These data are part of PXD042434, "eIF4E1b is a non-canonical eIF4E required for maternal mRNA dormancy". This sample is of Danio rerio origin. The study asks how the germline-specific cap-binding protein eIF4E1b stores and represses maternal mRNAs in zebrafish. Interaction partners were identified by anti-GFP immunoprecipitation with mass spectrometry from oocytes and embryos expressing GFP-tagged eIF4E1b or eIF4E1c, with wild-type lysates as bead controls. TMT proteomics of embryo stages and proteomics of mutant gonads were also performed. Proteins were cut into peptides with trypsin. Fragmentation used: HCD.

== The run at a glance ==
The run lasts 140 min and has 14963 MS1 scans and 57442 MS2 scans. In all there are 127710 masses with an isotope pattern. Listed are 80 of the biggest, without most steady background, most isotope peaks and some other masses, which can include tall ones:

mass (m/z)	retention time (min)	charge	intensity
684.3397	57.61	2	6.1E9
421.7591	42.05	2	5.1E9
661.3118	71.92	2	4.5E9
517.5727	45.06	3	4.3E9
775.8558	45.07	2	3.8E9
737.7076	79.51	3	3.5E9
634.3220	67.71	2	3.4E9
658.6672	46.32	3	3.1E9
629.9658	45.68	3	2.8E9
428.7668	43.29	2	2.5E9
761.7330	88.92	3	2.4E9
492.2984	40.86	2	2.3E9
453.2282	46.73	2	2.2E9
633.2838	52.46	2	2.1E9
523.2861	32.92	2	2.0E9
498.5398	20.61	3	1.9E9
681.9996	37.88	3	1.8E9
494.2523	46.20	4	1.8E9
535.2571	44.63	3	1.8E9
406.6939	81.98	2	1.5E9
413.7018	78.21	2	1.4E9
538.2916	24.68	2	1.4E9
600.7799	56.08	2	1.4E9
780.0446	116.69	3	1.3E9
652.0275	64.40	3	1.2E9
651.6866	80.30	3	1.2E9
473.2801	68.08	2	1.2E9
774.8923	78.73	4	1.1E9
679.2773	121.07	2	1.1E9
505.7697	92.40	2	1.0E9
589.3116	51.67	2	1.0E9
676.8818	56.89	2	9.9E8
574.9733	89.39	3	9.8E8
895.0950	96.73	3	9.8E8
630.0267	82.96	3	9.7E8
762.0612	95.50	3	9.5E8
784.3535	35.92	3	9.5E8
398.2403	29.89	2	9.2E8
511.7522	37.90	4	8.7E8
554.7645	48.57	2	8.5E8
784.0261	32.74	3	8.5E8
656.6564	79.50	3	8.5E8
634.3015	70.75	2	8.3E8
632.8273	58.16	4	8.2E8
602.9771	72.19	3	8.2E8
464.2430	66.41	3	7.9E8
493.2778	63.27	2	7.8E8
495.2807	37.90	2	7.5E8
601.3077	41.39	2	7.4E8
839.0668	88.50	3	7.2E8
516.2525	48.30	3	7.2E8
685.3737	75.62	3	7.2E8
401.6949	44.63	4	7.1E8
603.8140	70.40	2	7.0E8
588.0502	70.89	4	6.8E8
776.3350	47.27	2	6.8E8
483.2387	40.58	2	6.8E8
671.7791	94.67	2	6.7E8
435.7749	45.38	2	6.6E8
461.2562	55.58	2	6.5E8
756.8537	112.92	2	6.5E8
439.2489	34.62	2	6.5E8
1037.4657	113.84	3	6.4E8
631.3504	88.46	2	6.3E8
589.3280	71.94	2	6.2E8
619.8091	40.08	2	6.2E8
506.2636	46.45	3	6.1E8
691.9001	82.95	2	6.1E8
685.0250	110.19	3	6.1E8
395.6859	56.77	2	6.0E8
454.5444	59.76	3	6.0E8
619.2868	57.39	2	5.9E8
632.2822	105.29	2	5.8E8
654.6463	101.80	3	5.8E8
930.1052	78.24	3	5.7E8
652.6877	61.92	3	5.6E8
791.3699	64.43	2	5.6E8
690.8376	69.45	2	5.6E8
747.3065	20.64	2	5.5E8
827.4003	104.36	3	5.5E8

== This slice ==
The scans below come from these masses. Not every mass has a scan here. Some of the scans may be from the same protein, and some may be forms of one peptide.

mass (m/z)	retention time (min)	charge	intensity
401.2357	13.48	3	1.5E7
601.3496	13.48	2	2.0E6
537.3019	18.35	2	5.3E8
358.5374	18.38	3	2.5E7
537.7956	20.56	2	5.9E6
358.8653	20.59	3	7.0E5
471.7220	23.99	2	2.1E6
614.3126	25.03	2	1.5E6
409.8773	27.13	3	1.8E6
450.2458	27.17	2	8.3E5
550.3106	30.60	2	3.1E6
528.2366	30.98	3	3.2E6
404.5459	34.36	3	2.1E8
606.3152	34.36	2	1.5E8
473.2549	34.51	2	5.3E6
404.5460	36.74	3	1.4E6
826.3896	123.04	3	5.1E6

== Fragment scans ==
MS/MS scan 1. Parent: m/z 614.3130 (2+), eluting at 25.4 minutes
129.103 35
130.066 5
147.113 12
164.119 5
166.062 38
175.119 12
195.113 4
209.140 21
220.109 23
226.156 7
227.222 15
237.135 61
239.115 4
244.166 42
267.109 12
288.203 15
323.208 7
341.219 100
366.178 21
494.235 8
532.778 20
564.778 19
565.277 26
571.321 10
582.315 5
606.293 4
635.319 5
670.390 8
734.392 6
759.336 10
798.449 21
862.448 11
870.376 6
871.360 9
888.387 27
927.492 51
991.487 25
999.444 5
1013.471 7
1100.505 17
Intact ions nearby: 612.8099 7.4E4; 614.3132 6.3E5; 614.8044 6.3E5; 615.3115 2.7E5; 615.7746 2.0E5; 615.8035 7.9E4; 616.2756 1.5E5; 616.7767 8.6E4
Peptide call: VHEQVM(+15.99)AEIR (prob. 0.99)
Protein: Myosin-9 isoform X1 (myh9b, A0AC58J082)
Matched peaks: y1+ (175.119) | y2+ (288.203) | y5+ (635.319) | y6+ (734.392) | y7+ (862.448) | y8+ (991.487) | y9++ (564.778) | b2+ (237.135) | b3+ (366.178) | b4+ (494.235) | y5-CH4SO+ (571.321) | y6-CH4SO+ (670.390) | y7-CH4SO+ (798.449) | y8-CH4SO+ (927.492) | y9-CH4SO++ (532.778) | a2+ (209.140) | precursor-CH4SO++ (582.315) | y9++ iso1 (565.277)

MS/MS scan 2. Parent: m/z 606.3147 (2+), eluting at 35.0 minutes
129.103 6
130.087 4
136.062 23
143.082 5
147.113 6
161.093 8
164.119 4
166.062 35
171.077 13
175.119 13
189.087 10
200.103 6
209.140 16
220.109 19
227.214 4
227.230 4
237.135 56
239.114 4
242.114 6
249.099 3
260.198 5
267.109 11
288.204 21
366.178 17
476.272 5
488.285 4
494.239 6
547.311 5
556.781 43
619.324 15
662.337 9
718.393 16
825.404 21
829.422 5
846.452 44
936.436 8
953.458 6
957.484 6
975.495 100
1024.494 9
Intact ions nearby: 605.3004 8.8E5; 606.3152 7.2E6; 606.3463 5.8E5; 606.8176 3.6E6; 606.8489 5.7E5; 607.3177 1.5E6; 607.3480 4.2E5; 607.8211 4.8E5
Against scan 1, the neutral mass is about 16.00 Da lighter. Recurring here: that scan's b2+, b3+, b4+, y1+ and y2+. Moved by the same mass, divided by the ion's charge: that scan's y5+ to 619.324, y6+ to 718.393, y7+ to 846.452, y8+ to 975.495, y9++ to 556.781.
Peptide call: VHEQVMAEIR (prob. 0.99)
Protein: Myosin-9 isoform X1 (myh9b, A0AC58J082)
Matched peaks: y1+ (175.119) | y2+ (288.204) | y4+ (488.285) | y5+ (619.324) | y6+ (718.393) | y7+ (846.452) | y8+ (975.495) | y9++ (556.781) | b2+ (237.135) | b3+ (366.178) | b4+ (494.239) | y7-NH3+ (829.422) | y8-H2O+ (957.484) | a2+ (209.140) | internal-HE-CO (239.114) | internal-HE-H2O (249.099) | internal-HE (267.109)
Probable second peptide in the scan: STAQYDASEIK, charge 2, m/z 606.79; its peaks: y1+ (147.113) | b2+ (189.087) | y2+ (260.198) | y4+ (476.272) | y5+ (547.311) | y6+ (662.337) | y7+ (825.404) | y8+ (953.458) | y9+ (1024.494)

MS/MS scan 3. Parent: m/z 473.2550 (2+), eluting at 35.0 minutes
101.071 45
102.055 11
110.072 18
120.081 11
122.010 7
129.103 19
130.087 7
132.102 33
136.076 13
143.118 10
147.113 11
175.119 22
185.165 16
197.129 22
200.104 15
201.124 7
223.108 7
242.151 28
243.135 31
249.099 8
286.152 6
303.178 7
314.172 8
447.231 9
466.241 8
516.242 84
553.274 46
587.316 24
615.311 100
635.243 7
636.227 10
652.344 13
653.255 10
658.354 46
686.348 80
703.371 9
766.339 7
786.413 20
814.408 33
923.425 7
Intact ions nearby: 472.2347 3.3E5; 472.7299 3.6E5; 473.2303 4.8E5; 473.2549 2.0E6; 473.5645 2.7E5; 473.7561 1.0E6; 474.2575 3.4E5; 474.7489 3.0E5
Peptide call: RETEVAQL (prob. 0.99)
Protein: Myosin-9 isoform X1 (myh9b, A0AC58J082)
Matched peaks: y1+ (132.102) | b2+ (286.152) | b4+ (516.242) | b5+ (615.311) | b6+ (686.348) | b7+ (814.408) | y2-H2O+ (242.151) | y2-NH3+ (243.135) | y3-NH3+ (314.172) | a5+ (587.316) | a6+ (658.354) | a7+ (786.413) | internal-AQ (200.104) | imm(Q) (101.071) | imm(E) (102.055)

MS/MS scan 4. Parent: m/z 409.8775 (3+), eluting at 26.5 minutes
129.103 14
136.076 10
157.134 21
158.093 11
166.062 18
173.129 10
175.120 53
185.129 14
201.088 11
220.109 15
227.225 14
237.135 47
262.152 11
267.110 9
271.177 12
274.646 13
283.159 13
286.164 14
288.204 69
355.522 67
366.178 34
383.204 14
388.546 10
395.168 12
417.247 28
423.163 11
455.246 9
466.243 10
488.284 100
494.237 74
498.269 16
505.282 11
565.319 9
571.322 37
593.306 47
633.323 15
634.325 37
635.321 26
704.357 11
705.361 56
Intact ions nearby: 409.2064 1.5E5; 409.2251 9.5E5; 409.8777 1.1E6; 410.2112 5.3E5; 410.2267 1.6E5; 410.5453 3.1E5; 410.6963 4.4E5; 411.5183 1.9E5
The same neutral mass as scan 1, in a different charge state. Shared peaks include scan 1's b2+, b3+, b4+, y1+, y2+ and y5+.
Peptide call: VHEQVM(+15.99)AEIR (prob. 0.99)
Protein: Myosin-9 isoform X1 (myh9b, A0AC58J082)
Matched peaks: y1+ (175.120) | y2+ (288.204) | y3+ (417.247) | y4+ (488.284) | y5+ (635.321) | b2+ (237.135) | b3+ (366.178) | b4+ (494.237) | b5+ (593.306) | y1-NH3+ (158.093) | y2-NH3+ (271.177) | y5-CH4SO+ (571.322) | a4+ (466.243) | precursor-CH4SO+++ (388.546) | internal-AE (201.088) | internal-HE (267.110) | internal-HEQ (395.168)

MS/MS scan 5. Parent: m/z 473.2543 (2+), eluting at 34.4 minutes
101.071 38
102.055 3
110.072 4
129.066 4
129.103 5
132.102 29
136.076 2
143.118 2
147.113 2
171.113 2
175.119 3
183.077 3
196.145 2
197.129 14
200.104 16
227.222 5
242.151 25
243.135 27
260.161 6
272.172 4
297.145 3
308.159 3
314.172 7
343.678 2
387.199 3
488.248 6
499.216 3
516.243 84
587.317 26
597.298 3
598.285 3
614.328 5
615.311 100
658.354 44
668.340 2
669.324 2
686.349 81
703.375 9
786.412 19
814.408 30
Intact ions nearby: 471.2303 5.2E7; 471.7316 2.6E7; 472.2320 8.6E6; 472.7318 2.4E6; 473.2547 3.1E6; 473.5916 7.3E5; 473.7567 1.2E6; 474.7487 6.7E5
The same precursor as scan 3. The peaks in common include scan 3's b4+, b5+, b6+, b7+ and y1+.
Peptide call: RETEVAQL (prob. 0.99)
Protein: Myosin-9 isoform X1 (myh9b, A0AC58J082)
Matched peaks: y1+ (132.102) | y2+ (260.161) | b3+ (387.199) | b4+ (516.243) | b5+ (615.311) | b5++ (308.159) | b6+ (686.349) | b6++ (343.678) | b7+ (814.408) | y2-H2O+ (242.151) | y2-NH3+ (243.135) | y3-NH3+ (314.172) | b4-NH3+ (499.216) | b5-H2O+ (597.298) | b5-NH3+ (598.285) | b6-H2O+ (668.340) | b6-NH3+ (669.324) | a4+ (488.248) | a5+ (587.317) | a6+ (658.354) | a7+ (786.412) | internal-VA-CO (143.118) | internal-VA (171.113) | internal-AQ (200.104) | imm(Q) (101.071) | imm(E) (102.055)

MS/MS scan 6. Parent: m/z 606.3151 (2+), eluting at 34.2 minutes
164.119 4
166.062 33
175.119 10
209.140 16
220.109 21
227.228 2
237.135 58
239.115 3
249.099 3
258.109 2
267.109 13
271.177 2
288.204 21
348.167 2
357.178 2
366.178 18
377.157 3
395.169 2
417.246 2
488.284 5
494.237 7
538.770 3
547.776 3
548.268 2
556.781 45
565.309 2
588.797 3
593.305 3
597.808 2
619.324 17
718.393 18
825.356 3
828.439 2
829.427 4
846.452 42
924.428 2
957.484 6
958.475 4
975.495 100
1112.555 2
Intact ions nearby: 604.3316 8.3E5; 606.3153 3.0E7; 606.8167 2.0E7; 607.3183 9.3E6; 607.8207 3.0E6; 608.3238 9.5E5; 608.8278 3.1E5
The same precursor as scan 2. The peaks in common include scan 2's y1+, y2+, y4+, y5+, y6+, y7+, y8+ and y9++.
Peptide call: VHEQVMAEIR (prob. 0.99)
Protein: Myosin-9 isoform X1 (myh9b, A0AC58J082)
Matched peaks: y1+ (175.119) | y2+ (288.204) | y3+ (417.246) | y4+ (488.284) | y5+ (619.324) | y6+ (718.393) | y7+ (846.452) | y8+ (975.495) | y9+ (1112.555) | y9++ (556.781) | b2+ (237.135) | b3+ (366.178) | b4+ (494.237) | b5+ (593.305) | b8+ (924.428) | y2-NH3+ (271.177) | y7-H2O+ (828.439) | y7-NH3+ (829.427) | y8-H2O+ (957.484) | y8-NH3+ (958.475) | y9-H2O++ (547.776) | y9-NH3++ (548.268) | b3-H2O+ (348.167) | a2+ (209.140) | a5+ (565.309) | precursor-NH3++ (597.808) | internal-HE-CO (239.115) | internal-HE-H2O (249.099) | internal-EQ (258.109) | internal-HE (267.109) | internal-EQV (357.178) | internal-HEQ-H2O (377.157) | internal-HEQ (395.169)

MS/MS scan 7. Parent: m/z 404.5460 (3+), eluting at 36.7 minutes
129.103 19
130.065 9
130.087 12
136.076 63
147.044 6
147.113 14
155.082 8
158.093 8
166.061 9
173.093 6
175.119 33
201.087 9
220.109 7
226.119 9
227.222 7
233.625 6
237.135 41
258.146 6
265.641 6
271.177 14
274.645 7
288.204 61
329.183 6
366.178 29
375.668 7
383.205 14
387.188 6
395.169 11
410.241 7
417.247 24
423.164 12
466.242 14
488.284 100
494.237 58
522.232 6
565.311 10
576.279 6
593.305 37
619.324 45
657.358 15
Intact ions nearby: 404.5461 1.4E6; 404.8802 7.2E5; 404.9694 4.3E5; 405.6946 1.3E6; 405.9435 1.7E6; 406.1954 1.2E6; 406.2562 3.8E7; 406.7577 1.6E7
The same neutral mass as scan 6, in a different charge state, but 3 min later. Shared peaks include that scan's b3+, b4+, b5+, y1+, y2+, y3+, y4+ and y5+.
Peptide call: VHEQVMAEIR (prob. 0.99)
Protein: Myosin-9 isoform X1 (myh9b, A0AC58J082)
Matched peaks: y1+ (175.119) | y2+ (288.204) | y3+ (417.247) | y4+ (488.284) | y5+ (619.324) | b2+ (237.135) | b3+ (366.178) | b4+ (494.237) | b5+ (593.305) | y1-NH3+ (158.093) | y2-NH3+ (271.177) | b5-NH3+ (576.279) | a4+ (466.242) | a5+ (565.311) | internal-AE-CO (173.093) | internal-AE (201.087) | internal-HEQ (395.169)

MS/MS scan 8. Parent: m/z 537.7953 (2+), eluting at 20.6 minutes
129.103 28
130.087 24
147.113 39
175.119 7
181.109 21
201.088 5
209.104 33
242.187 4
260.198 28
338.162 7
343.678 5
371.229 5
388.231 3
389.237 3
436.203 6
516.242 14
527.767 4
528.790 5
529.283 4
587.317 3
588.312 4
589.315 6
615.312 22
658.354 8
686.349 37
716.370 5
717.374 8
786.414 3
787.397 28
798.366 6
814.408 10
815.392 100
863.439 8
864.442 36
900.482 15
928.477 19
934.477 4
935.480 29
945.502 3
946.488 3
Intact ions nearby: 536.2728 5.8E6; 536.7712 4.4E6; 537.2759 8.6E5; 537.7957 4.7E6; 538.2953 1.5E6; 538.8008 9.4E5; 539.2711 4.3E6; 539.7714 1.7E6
Relative to scan 3, this peptide measures about 129.08 Da heavier. Shared peaks include scan 3's b4+, b5+ and b6+.
Peptide call: RETEVAQ(+0.98)LK (prob. 0.99)
Protein: Myosin-9 isoform X1 (myh9b, A0AC58J082)
Matched peaks: y1+ (147.113) | y2+ (260.198) | y3+ (389.237) | b4+ (516.242) | b5+ (615.312) | b6+ (686.349) | b6++ (343.678) | b7+ (815.392) | b8+ (928.477) | y1-H2O+ (129.103) | y1-NH3+ (130.087) | y2-H2O+ (242.187) | y3-H2O+ (371.229) | b7-NH3+ (798.366) | a5+ (587.317) | a6+ (658.354) | a7+ (787.397) | a8+ (900.482) | precursor-H2O++ (528.790) | precursor-NH3++ (529.283) | internal-AQ(+0.98) (201.088)

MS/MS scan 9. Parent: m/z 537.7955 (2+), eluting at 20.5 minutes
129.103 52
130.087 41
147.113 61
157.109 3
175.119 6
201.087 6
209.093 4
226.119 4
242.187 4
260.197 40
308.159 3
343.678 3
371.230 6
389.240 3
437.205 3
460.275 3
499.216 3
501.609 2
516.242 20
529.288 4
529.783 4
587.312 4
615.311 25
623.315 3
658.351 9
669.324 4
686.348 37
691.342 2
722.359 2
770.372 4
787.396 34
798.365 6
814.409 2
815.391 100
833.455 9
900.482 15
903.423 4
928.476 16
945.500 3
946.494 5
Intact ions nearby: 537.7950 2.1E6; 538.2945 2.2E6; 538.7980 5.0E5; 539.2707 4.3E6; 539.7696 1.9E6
Same precursor as scan 8 and at about the same time. The peaks in common include scan 8's b5+, b6+, b6++, b7+, b8+, y1+, y2+ and y3+.
Peptide call: RETEVAQ(+0.98)LK (prob. 0.99)
Protein: Myosin-9 isoform X1 (myh9b, A0AC58J082)
Matched peaks: y1+ (147.113) | y2+ (260.197) | y3+ (389.240) | y4+ (460.275) | b4+ (516.242) | b5+ (615.311) | b5++ (308.159) | b6+ (686.348) | b6++ (343.678) | b7+ (815.391) | b8+ (928.476) | y1-H2O+ (129.103) | y1-NH3+ (130.087) | y2-H2O+ (242.187) | y3-H2O+ (371.230) | b4-NH3+ (499.216) | b6-NH3+ (669.324) | b7-NH3+ (798.365) | a5+ (587.312) | a6+ (658.351) | a7+ (787.396) | a8+ (900.482) | internal-AQ(+0.98) (201.087)

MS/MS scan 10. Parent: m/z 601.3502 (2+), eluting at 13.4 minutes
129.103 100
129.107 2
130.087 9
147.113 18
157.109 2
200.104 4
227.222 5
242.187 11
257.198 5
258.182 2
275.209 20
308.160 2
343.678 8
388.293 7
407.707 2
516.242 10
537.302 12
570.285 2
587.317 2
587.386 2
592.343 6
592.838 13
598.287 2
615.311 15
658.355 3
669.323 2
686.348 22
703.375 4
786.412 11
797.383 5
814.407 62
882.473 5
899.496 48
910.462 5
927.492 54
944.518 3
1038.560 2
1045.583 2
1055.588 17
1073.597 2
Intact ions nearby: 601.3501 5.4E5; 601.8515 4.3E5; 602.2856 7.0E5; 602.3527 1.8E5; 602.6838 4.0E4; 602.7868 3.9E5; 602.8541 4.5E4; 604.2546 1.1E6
Compared with scan 3, this peptide measures about 256.19 Da heavier. Shared peaks include that scan's b4+, b5+, b6+ and b7+. Moved by the same mass: scan 3's y1+ to 388.293 (y3+ here).
Peptide call: RETEVAQLKK (prob. 0.99)
Protein: Myosin-9 isoform X1 (myh9b, A0AC58J082)
Matched peaks: y1+ (147.113) | y2+ (275.209) | y3+ (388.293) | y5+ (587.386) | y9+ (1045.583) | b4+ (516.242) | b5+ (615.311) | b5++ (308.160) | b6+ (686.348) | b6++ (343.678) | b7+ (814.407) | b7++ (407.707) | b8+ (927.492) | b9+ (1055.588) | y1-H2O+ (129.103) | y1-NH3+ (130.087) | y2-H2O+ (257.198) | y2-NH3+ (258.182) | b5-NH3+ (598.287) | b6-NH3+ (669.323) | b7-NH3+ (797.383) | b8-NH3+ (910.462) | b9-NH3+ (1038.560) | a5+ (587.317) | a6+ (658.355) | a7+ (786.412) | a8+ (899.496) | precursor-H2O++ (592.343) | precursor-NH3++ (592.838) | internal-AQ (200.104) | internal-LK (242.187)

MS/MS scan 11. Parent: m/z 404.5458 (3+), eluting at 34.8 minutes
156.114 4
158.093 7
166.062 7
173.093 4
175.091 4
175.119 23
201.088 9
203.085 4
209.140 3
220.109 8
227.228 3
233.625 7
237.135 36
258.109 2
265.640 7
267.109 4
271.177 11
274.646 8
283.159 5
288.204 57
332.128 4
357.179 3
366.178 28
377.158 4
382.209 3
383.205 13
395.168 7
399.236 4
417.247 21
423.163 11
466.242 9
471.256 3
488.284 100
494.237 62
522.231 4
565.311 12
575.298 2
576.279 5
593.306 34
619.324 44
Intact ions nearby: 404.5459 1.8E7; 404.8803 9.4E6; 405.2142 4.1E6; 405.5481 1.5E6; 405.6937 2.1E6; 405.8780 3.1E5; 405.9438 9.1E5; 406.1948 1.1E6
The same neutral mass as scan 6, in a different charge state. Shared peaks include scan 6's b3+, b4+, b5+, y1+, y2+, y3+, y4+ and y5+.
Peptide call: VHEQVMAEIR (prob. 0.99)
Protein: Myosin-9 isoform X1 (myh9b, A0AC58J082)
Matched peaks: y1+ (175.119) | y2+ (288.204) | y3+ (417.247) | y4+ (488.284) | y5+ (619.324) | b2+ (237.135) | b3+ (366.178) | b4+ (494.237) | b5+ (593.306) | y1-NH3+ (158.093) | y2-NH3+ (271.177) | y3-H2O+ (399.236) | y4-NH3+ (471.256) | b5-H2O+ (575.298) | b5-NH3+ (576.279) | a2+ (209.140) | a4+ (466.242) | a5+ (565.311) | internal-AE-CO (173.093) | internal-MA-CO (175.091) | internal-AE (201.088) | internal-MA (203.085) | internal-EQ (258.109) | internal-HE (267.109) | internal-MAE (332.128) | internal-EQV (357.179) | internal-HEQ-H2O (377.158) | internal-HEQ (395.168)

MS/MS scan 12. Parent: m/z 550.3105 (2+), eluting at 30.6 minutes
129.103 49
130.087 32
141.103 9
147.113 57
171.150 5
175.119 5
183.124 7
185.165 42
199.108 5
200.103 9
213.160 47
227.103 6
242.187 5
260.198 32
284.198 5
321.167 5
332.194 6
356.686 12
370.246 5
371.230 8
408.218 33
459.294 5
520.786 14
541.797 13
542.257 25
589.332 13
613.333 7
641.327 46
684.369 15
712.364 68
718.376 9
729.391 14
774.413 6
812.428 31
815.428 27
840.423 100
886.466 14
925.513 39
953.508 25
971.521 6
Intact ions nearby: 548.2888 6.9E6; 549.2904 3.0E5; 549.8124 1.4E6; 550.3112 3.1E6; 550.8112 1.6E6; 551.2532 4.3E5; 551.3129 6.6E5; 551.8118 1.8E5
Relative to scan 9, this peptide measures about 25.03 Da heavier. Recurring here: scan 9's y1+ and y2+. Moved by the same mass: scan 9's b7+ to 840.423, b8+ to 953.508.
Peptide call: (+26.02)-RETEVAQLK (prob. 0.75) / something unlisted (prob. 0.25)
Protein: Myosin-9 isoform X1 (myh9b, A0AC58J082), if the peptide is right
Matched peaks: y1+ (147.113) | y2+ (260.198) | y4+ (459.294) | b1+ (183.124) | b4+ (542.257) | b5+ (641.327) | b5++ (321.167) | b6+ (712.364) | b6++ (356.686) | b7+ (840.423) | b8+ (953.508) | y1-H2O+ (129.103) | y1-NH3+ (130.087) | y2-H2O+ (242.187) | y3-H2O+ (370.246) | y3-NH3+ (371.230) | a5+ (613.333) | a6+ (684.369) | a7+ (812.428) | a8+ (925.513) | precursor-NH3++ (541.797) | internal-AQ (200.103)

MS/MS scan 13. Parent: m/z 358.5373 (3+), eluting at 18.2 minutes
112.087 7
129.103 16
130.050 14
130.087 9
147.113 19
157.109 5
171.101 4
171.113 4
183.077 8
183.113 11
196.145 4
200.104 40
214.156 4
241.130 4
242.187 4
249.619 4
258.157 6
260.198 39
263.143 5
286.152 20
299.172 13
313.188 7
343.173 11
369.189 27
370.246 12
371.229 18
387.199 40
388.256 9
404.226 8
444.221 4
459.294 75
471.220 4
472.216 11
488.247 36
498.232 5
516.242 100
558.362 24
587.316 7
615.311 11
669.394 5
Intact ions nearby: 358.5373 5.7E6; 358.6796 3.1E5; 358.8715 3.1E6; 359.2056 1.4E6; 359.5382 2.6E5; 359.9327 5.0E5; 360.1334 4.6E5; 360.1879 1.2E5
Against scan 8, this peptide measures about 0.99 Da lighter. Recurring here: scan 8's b4+, b5+, y1+ and y2+. Moved by the same mass: scan 8's y3+ to 388.256.
Peptide call: RETEVAQLK (prob. 0.99)
Protein: Myosin-9 isoform X1 (myh9b, A0AC58J082)
Matched peaks: y1+ (147.113) | y2+ (260.198) | y3+ (388.256) | y4+ (459.294) | y5+ (558.362) | b2+ (286.152) | b3+ (387.199) | b4+ (516.242) | b5+ (615.311) | y1-H2O+ (129.103) | y1-NH3+ (130.087) | y2-H2O+ (242.187) | y3-H2O+ (370.246) | y3-NH3+ (371.229) | y6-H2O+ (669.394) | b3-H2O+ (369.189) | b4-H2O+ (498.232) | b4-H2O++ (249.619) | a2+ (258.157) | a4+ (488.247) | a5+ (587.316) | internal-VA (171.113) | internal-AQ (200.104) | internal-VAQ (299.172) | internal-AQL (313.188) | imm(R-NH3) (112.087)

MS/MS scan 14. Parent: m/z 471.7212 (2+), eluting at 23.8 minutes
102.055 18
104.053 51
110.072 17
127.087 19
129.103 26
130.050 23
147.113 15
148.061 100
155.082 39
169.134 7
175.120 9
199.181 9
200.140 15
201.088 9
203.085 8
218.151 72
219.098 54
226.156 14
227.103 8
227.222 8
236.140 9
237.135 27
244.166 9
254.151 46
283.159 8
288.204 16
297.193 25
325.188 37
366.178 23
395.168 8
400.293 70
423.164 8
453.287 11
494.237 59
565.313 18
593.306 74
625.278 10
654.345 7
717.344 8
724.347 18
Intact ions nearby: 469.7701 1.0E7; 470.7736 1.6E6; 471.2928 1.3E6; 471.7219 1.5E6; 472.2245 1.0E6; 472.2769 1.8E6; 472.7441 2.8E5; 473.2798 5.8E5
Against scan 2, the neutral mass is about 269.19 Da lighter. Recurring here: that scan's b2+, b3+ and b4+. Shifted by that mass: that scan's y4+ to 219.098 (y2+ here).
Peptide call: VHEQVMAE (prob. 0.99)
Protein: Myosin-9 isoform X1 (myh9b, A0AC58J082)
Matched peaks: y1+ (148.061) | y2+ (219.098) | b2+ (237.135) | b3+ (366.178) | b4+ (494.237) | b5+ (593.306) | b6+ (724.347) | y1-H2O+ (130.050) | y2-H2O+ (201.088) | a5+ (565.313) | internal-MA (203.085) | internal-HEQ (395.168) | imm(E) (102.055) | imm(M) (104.053) | imm(H) (110.072)

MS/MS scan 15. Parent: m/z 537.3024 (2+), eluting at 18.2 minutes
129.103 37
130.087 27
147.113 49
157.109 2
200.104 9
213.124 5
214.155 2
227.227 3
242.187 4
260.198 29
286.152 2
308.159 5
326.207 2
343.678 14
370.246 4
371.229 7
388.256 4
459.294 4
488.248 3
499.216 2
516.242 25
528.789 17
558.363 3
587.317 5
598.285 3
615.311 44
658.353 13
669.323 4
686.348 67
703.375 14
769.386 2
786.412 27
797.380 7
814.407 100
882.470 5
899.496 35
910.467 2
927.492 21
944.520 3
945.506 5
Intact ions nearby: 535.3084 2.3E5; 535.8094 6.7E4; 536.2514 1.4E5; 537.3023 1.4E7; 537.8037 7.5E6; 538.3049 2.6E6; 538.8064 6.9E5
The same neutral mass as scan 13, at another charge and at about the same time. Recurring here: that scan's b2+, b4+, b5+, y1+, y2+, y3+, y4+ and y5+.
Peptide call: RETEVAQLK (prob. 0.99)
Protein: Myosin-9 isoform X1 (myh9b, A0AC58J082)
Matched peaks: y1+ (147.113) | y2+ (260.198) | y3+ (388.256) | y4+ (459.294) | y5+ (558.363) | b2+ (286.152) | b4+ (516.242) | b5+ (615.311) | b5++ (308.159) | b6+ (686.348) | b6++ (343.678) | b7+ (814.407) | b8+ (927.492) | y1-H2O+ (129.103) | y1-NH3+ (130.087) | y2-H2O+ (242.187) | y3-H2O+ (370.246) | y3-NH3+ (371.229) | b4-NH3+ (499.216) | b5-NH3+ (598.285) | b6-NH3+ (669.323) | b7-NH3+ (797.380) | b8-NH3+ (910.467) | a4+ (488.248) | a5+ (587.317) | a6+ (658.353) | a7+ (786.412) | a8+ (899.496) | precursor-NH3++ (528.789) | internal-AQ (200.104)

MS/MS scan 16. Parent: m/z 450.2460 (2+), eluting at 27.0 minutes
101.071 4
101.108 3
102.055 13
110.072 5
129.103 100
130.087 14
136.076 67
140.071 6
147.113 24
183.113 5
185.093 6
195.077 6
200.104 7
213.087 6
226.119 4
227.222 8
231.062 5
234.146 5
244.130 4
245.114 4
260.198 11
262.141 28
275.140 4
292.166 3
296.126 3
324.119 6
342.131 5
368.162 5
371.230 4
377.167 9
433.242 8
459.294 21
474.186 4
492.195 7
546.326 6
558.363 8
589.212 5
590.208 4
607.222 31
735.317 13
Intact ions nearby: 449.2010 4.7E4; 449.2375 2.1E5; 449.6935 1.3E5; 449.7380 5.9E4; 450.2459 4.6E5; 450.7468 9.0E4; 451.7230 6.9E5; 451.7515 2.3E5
Against scan 13, the neutral mass is about 174.11 Da lighter. The peaks in common include that scan's y1+, y2+, y4+ and y5+. Shifted by that mass: scan 13's b3+ to 213.087 (b2+ here), b4+ to 342.131 (b3+ here).
Peptide call: ET(-18.01)EVAQLK (prob. 0.60) / E(-18.01)TEVAQLK (prob. 0.30)
Protein: Myosin-9 isoform X1 (myh9b, A0AC58J082)
Matched peaks under the best match: y1+ (147.113) | y2+ (260.198) | y4+ (459.294) | y5+ (558.363) | b2+ (213.087) | b3+ (342.131) | y1-H2O+ (129.103) | y1-NH3+ (130.087) | y3-NH3+ (371.230) | b2-H2O+ (195.077) | b3-H2O+ (324.119) | a1+ (102.055) | a2+ (185.093) | imm(Q) (101.071) | imm(K) (101.108)

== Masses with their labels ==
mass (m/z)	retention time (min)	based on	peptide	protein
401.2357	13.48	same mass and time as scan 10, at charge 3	RETEVAQLKK	myh9b
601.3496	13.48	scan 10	RETEVAQLKK	myh9b
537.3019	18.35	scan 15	RETEVAQLK	myh9b
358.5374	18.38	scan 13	RETEVAQLK	myh9b
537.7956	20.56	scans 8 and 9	RETEVAQ(+0.98)LK	myh9b
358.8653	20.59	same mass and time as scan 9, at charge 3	RETEVAQ(+0.98)LK	myh9b
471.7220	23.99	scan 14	VHEQVMAE	myh9b
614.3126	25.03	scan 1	VHEQVM(+15.99)AEIR	myh9b
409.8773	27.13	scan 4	VHEQVM(+15.99)AEIR	myh9b
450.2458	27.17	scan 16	ET(-18.01)EVAQLK (site uncertain)	myh9b
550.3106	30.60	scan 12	(+26.02)-RETEVAQLK (uncertain)	myh9b, if the peptide is right
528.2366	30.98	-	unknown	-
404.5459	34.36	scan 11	VHEQVMAEIR	myh9b
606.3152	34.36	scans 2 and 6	VHEQVMAEIR	myh9b
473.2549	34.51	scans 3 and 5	RETEVAQL	myh9b
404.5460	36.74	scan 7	VHEQVMAEIR	myh9b
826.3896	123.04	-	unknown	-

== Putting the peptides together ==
- Scans 1, 2, 3, 4, 5, 6, 7, 8, 9, 10, 11, 13, 14, 15 and 16: 6 peptides of Myosin-9 isoform X1 (myh9b, A0AC58J082). These scans cover residues 1168-1177 and 1185-1194 of its 1960 residues. Scan 12 may belong here too.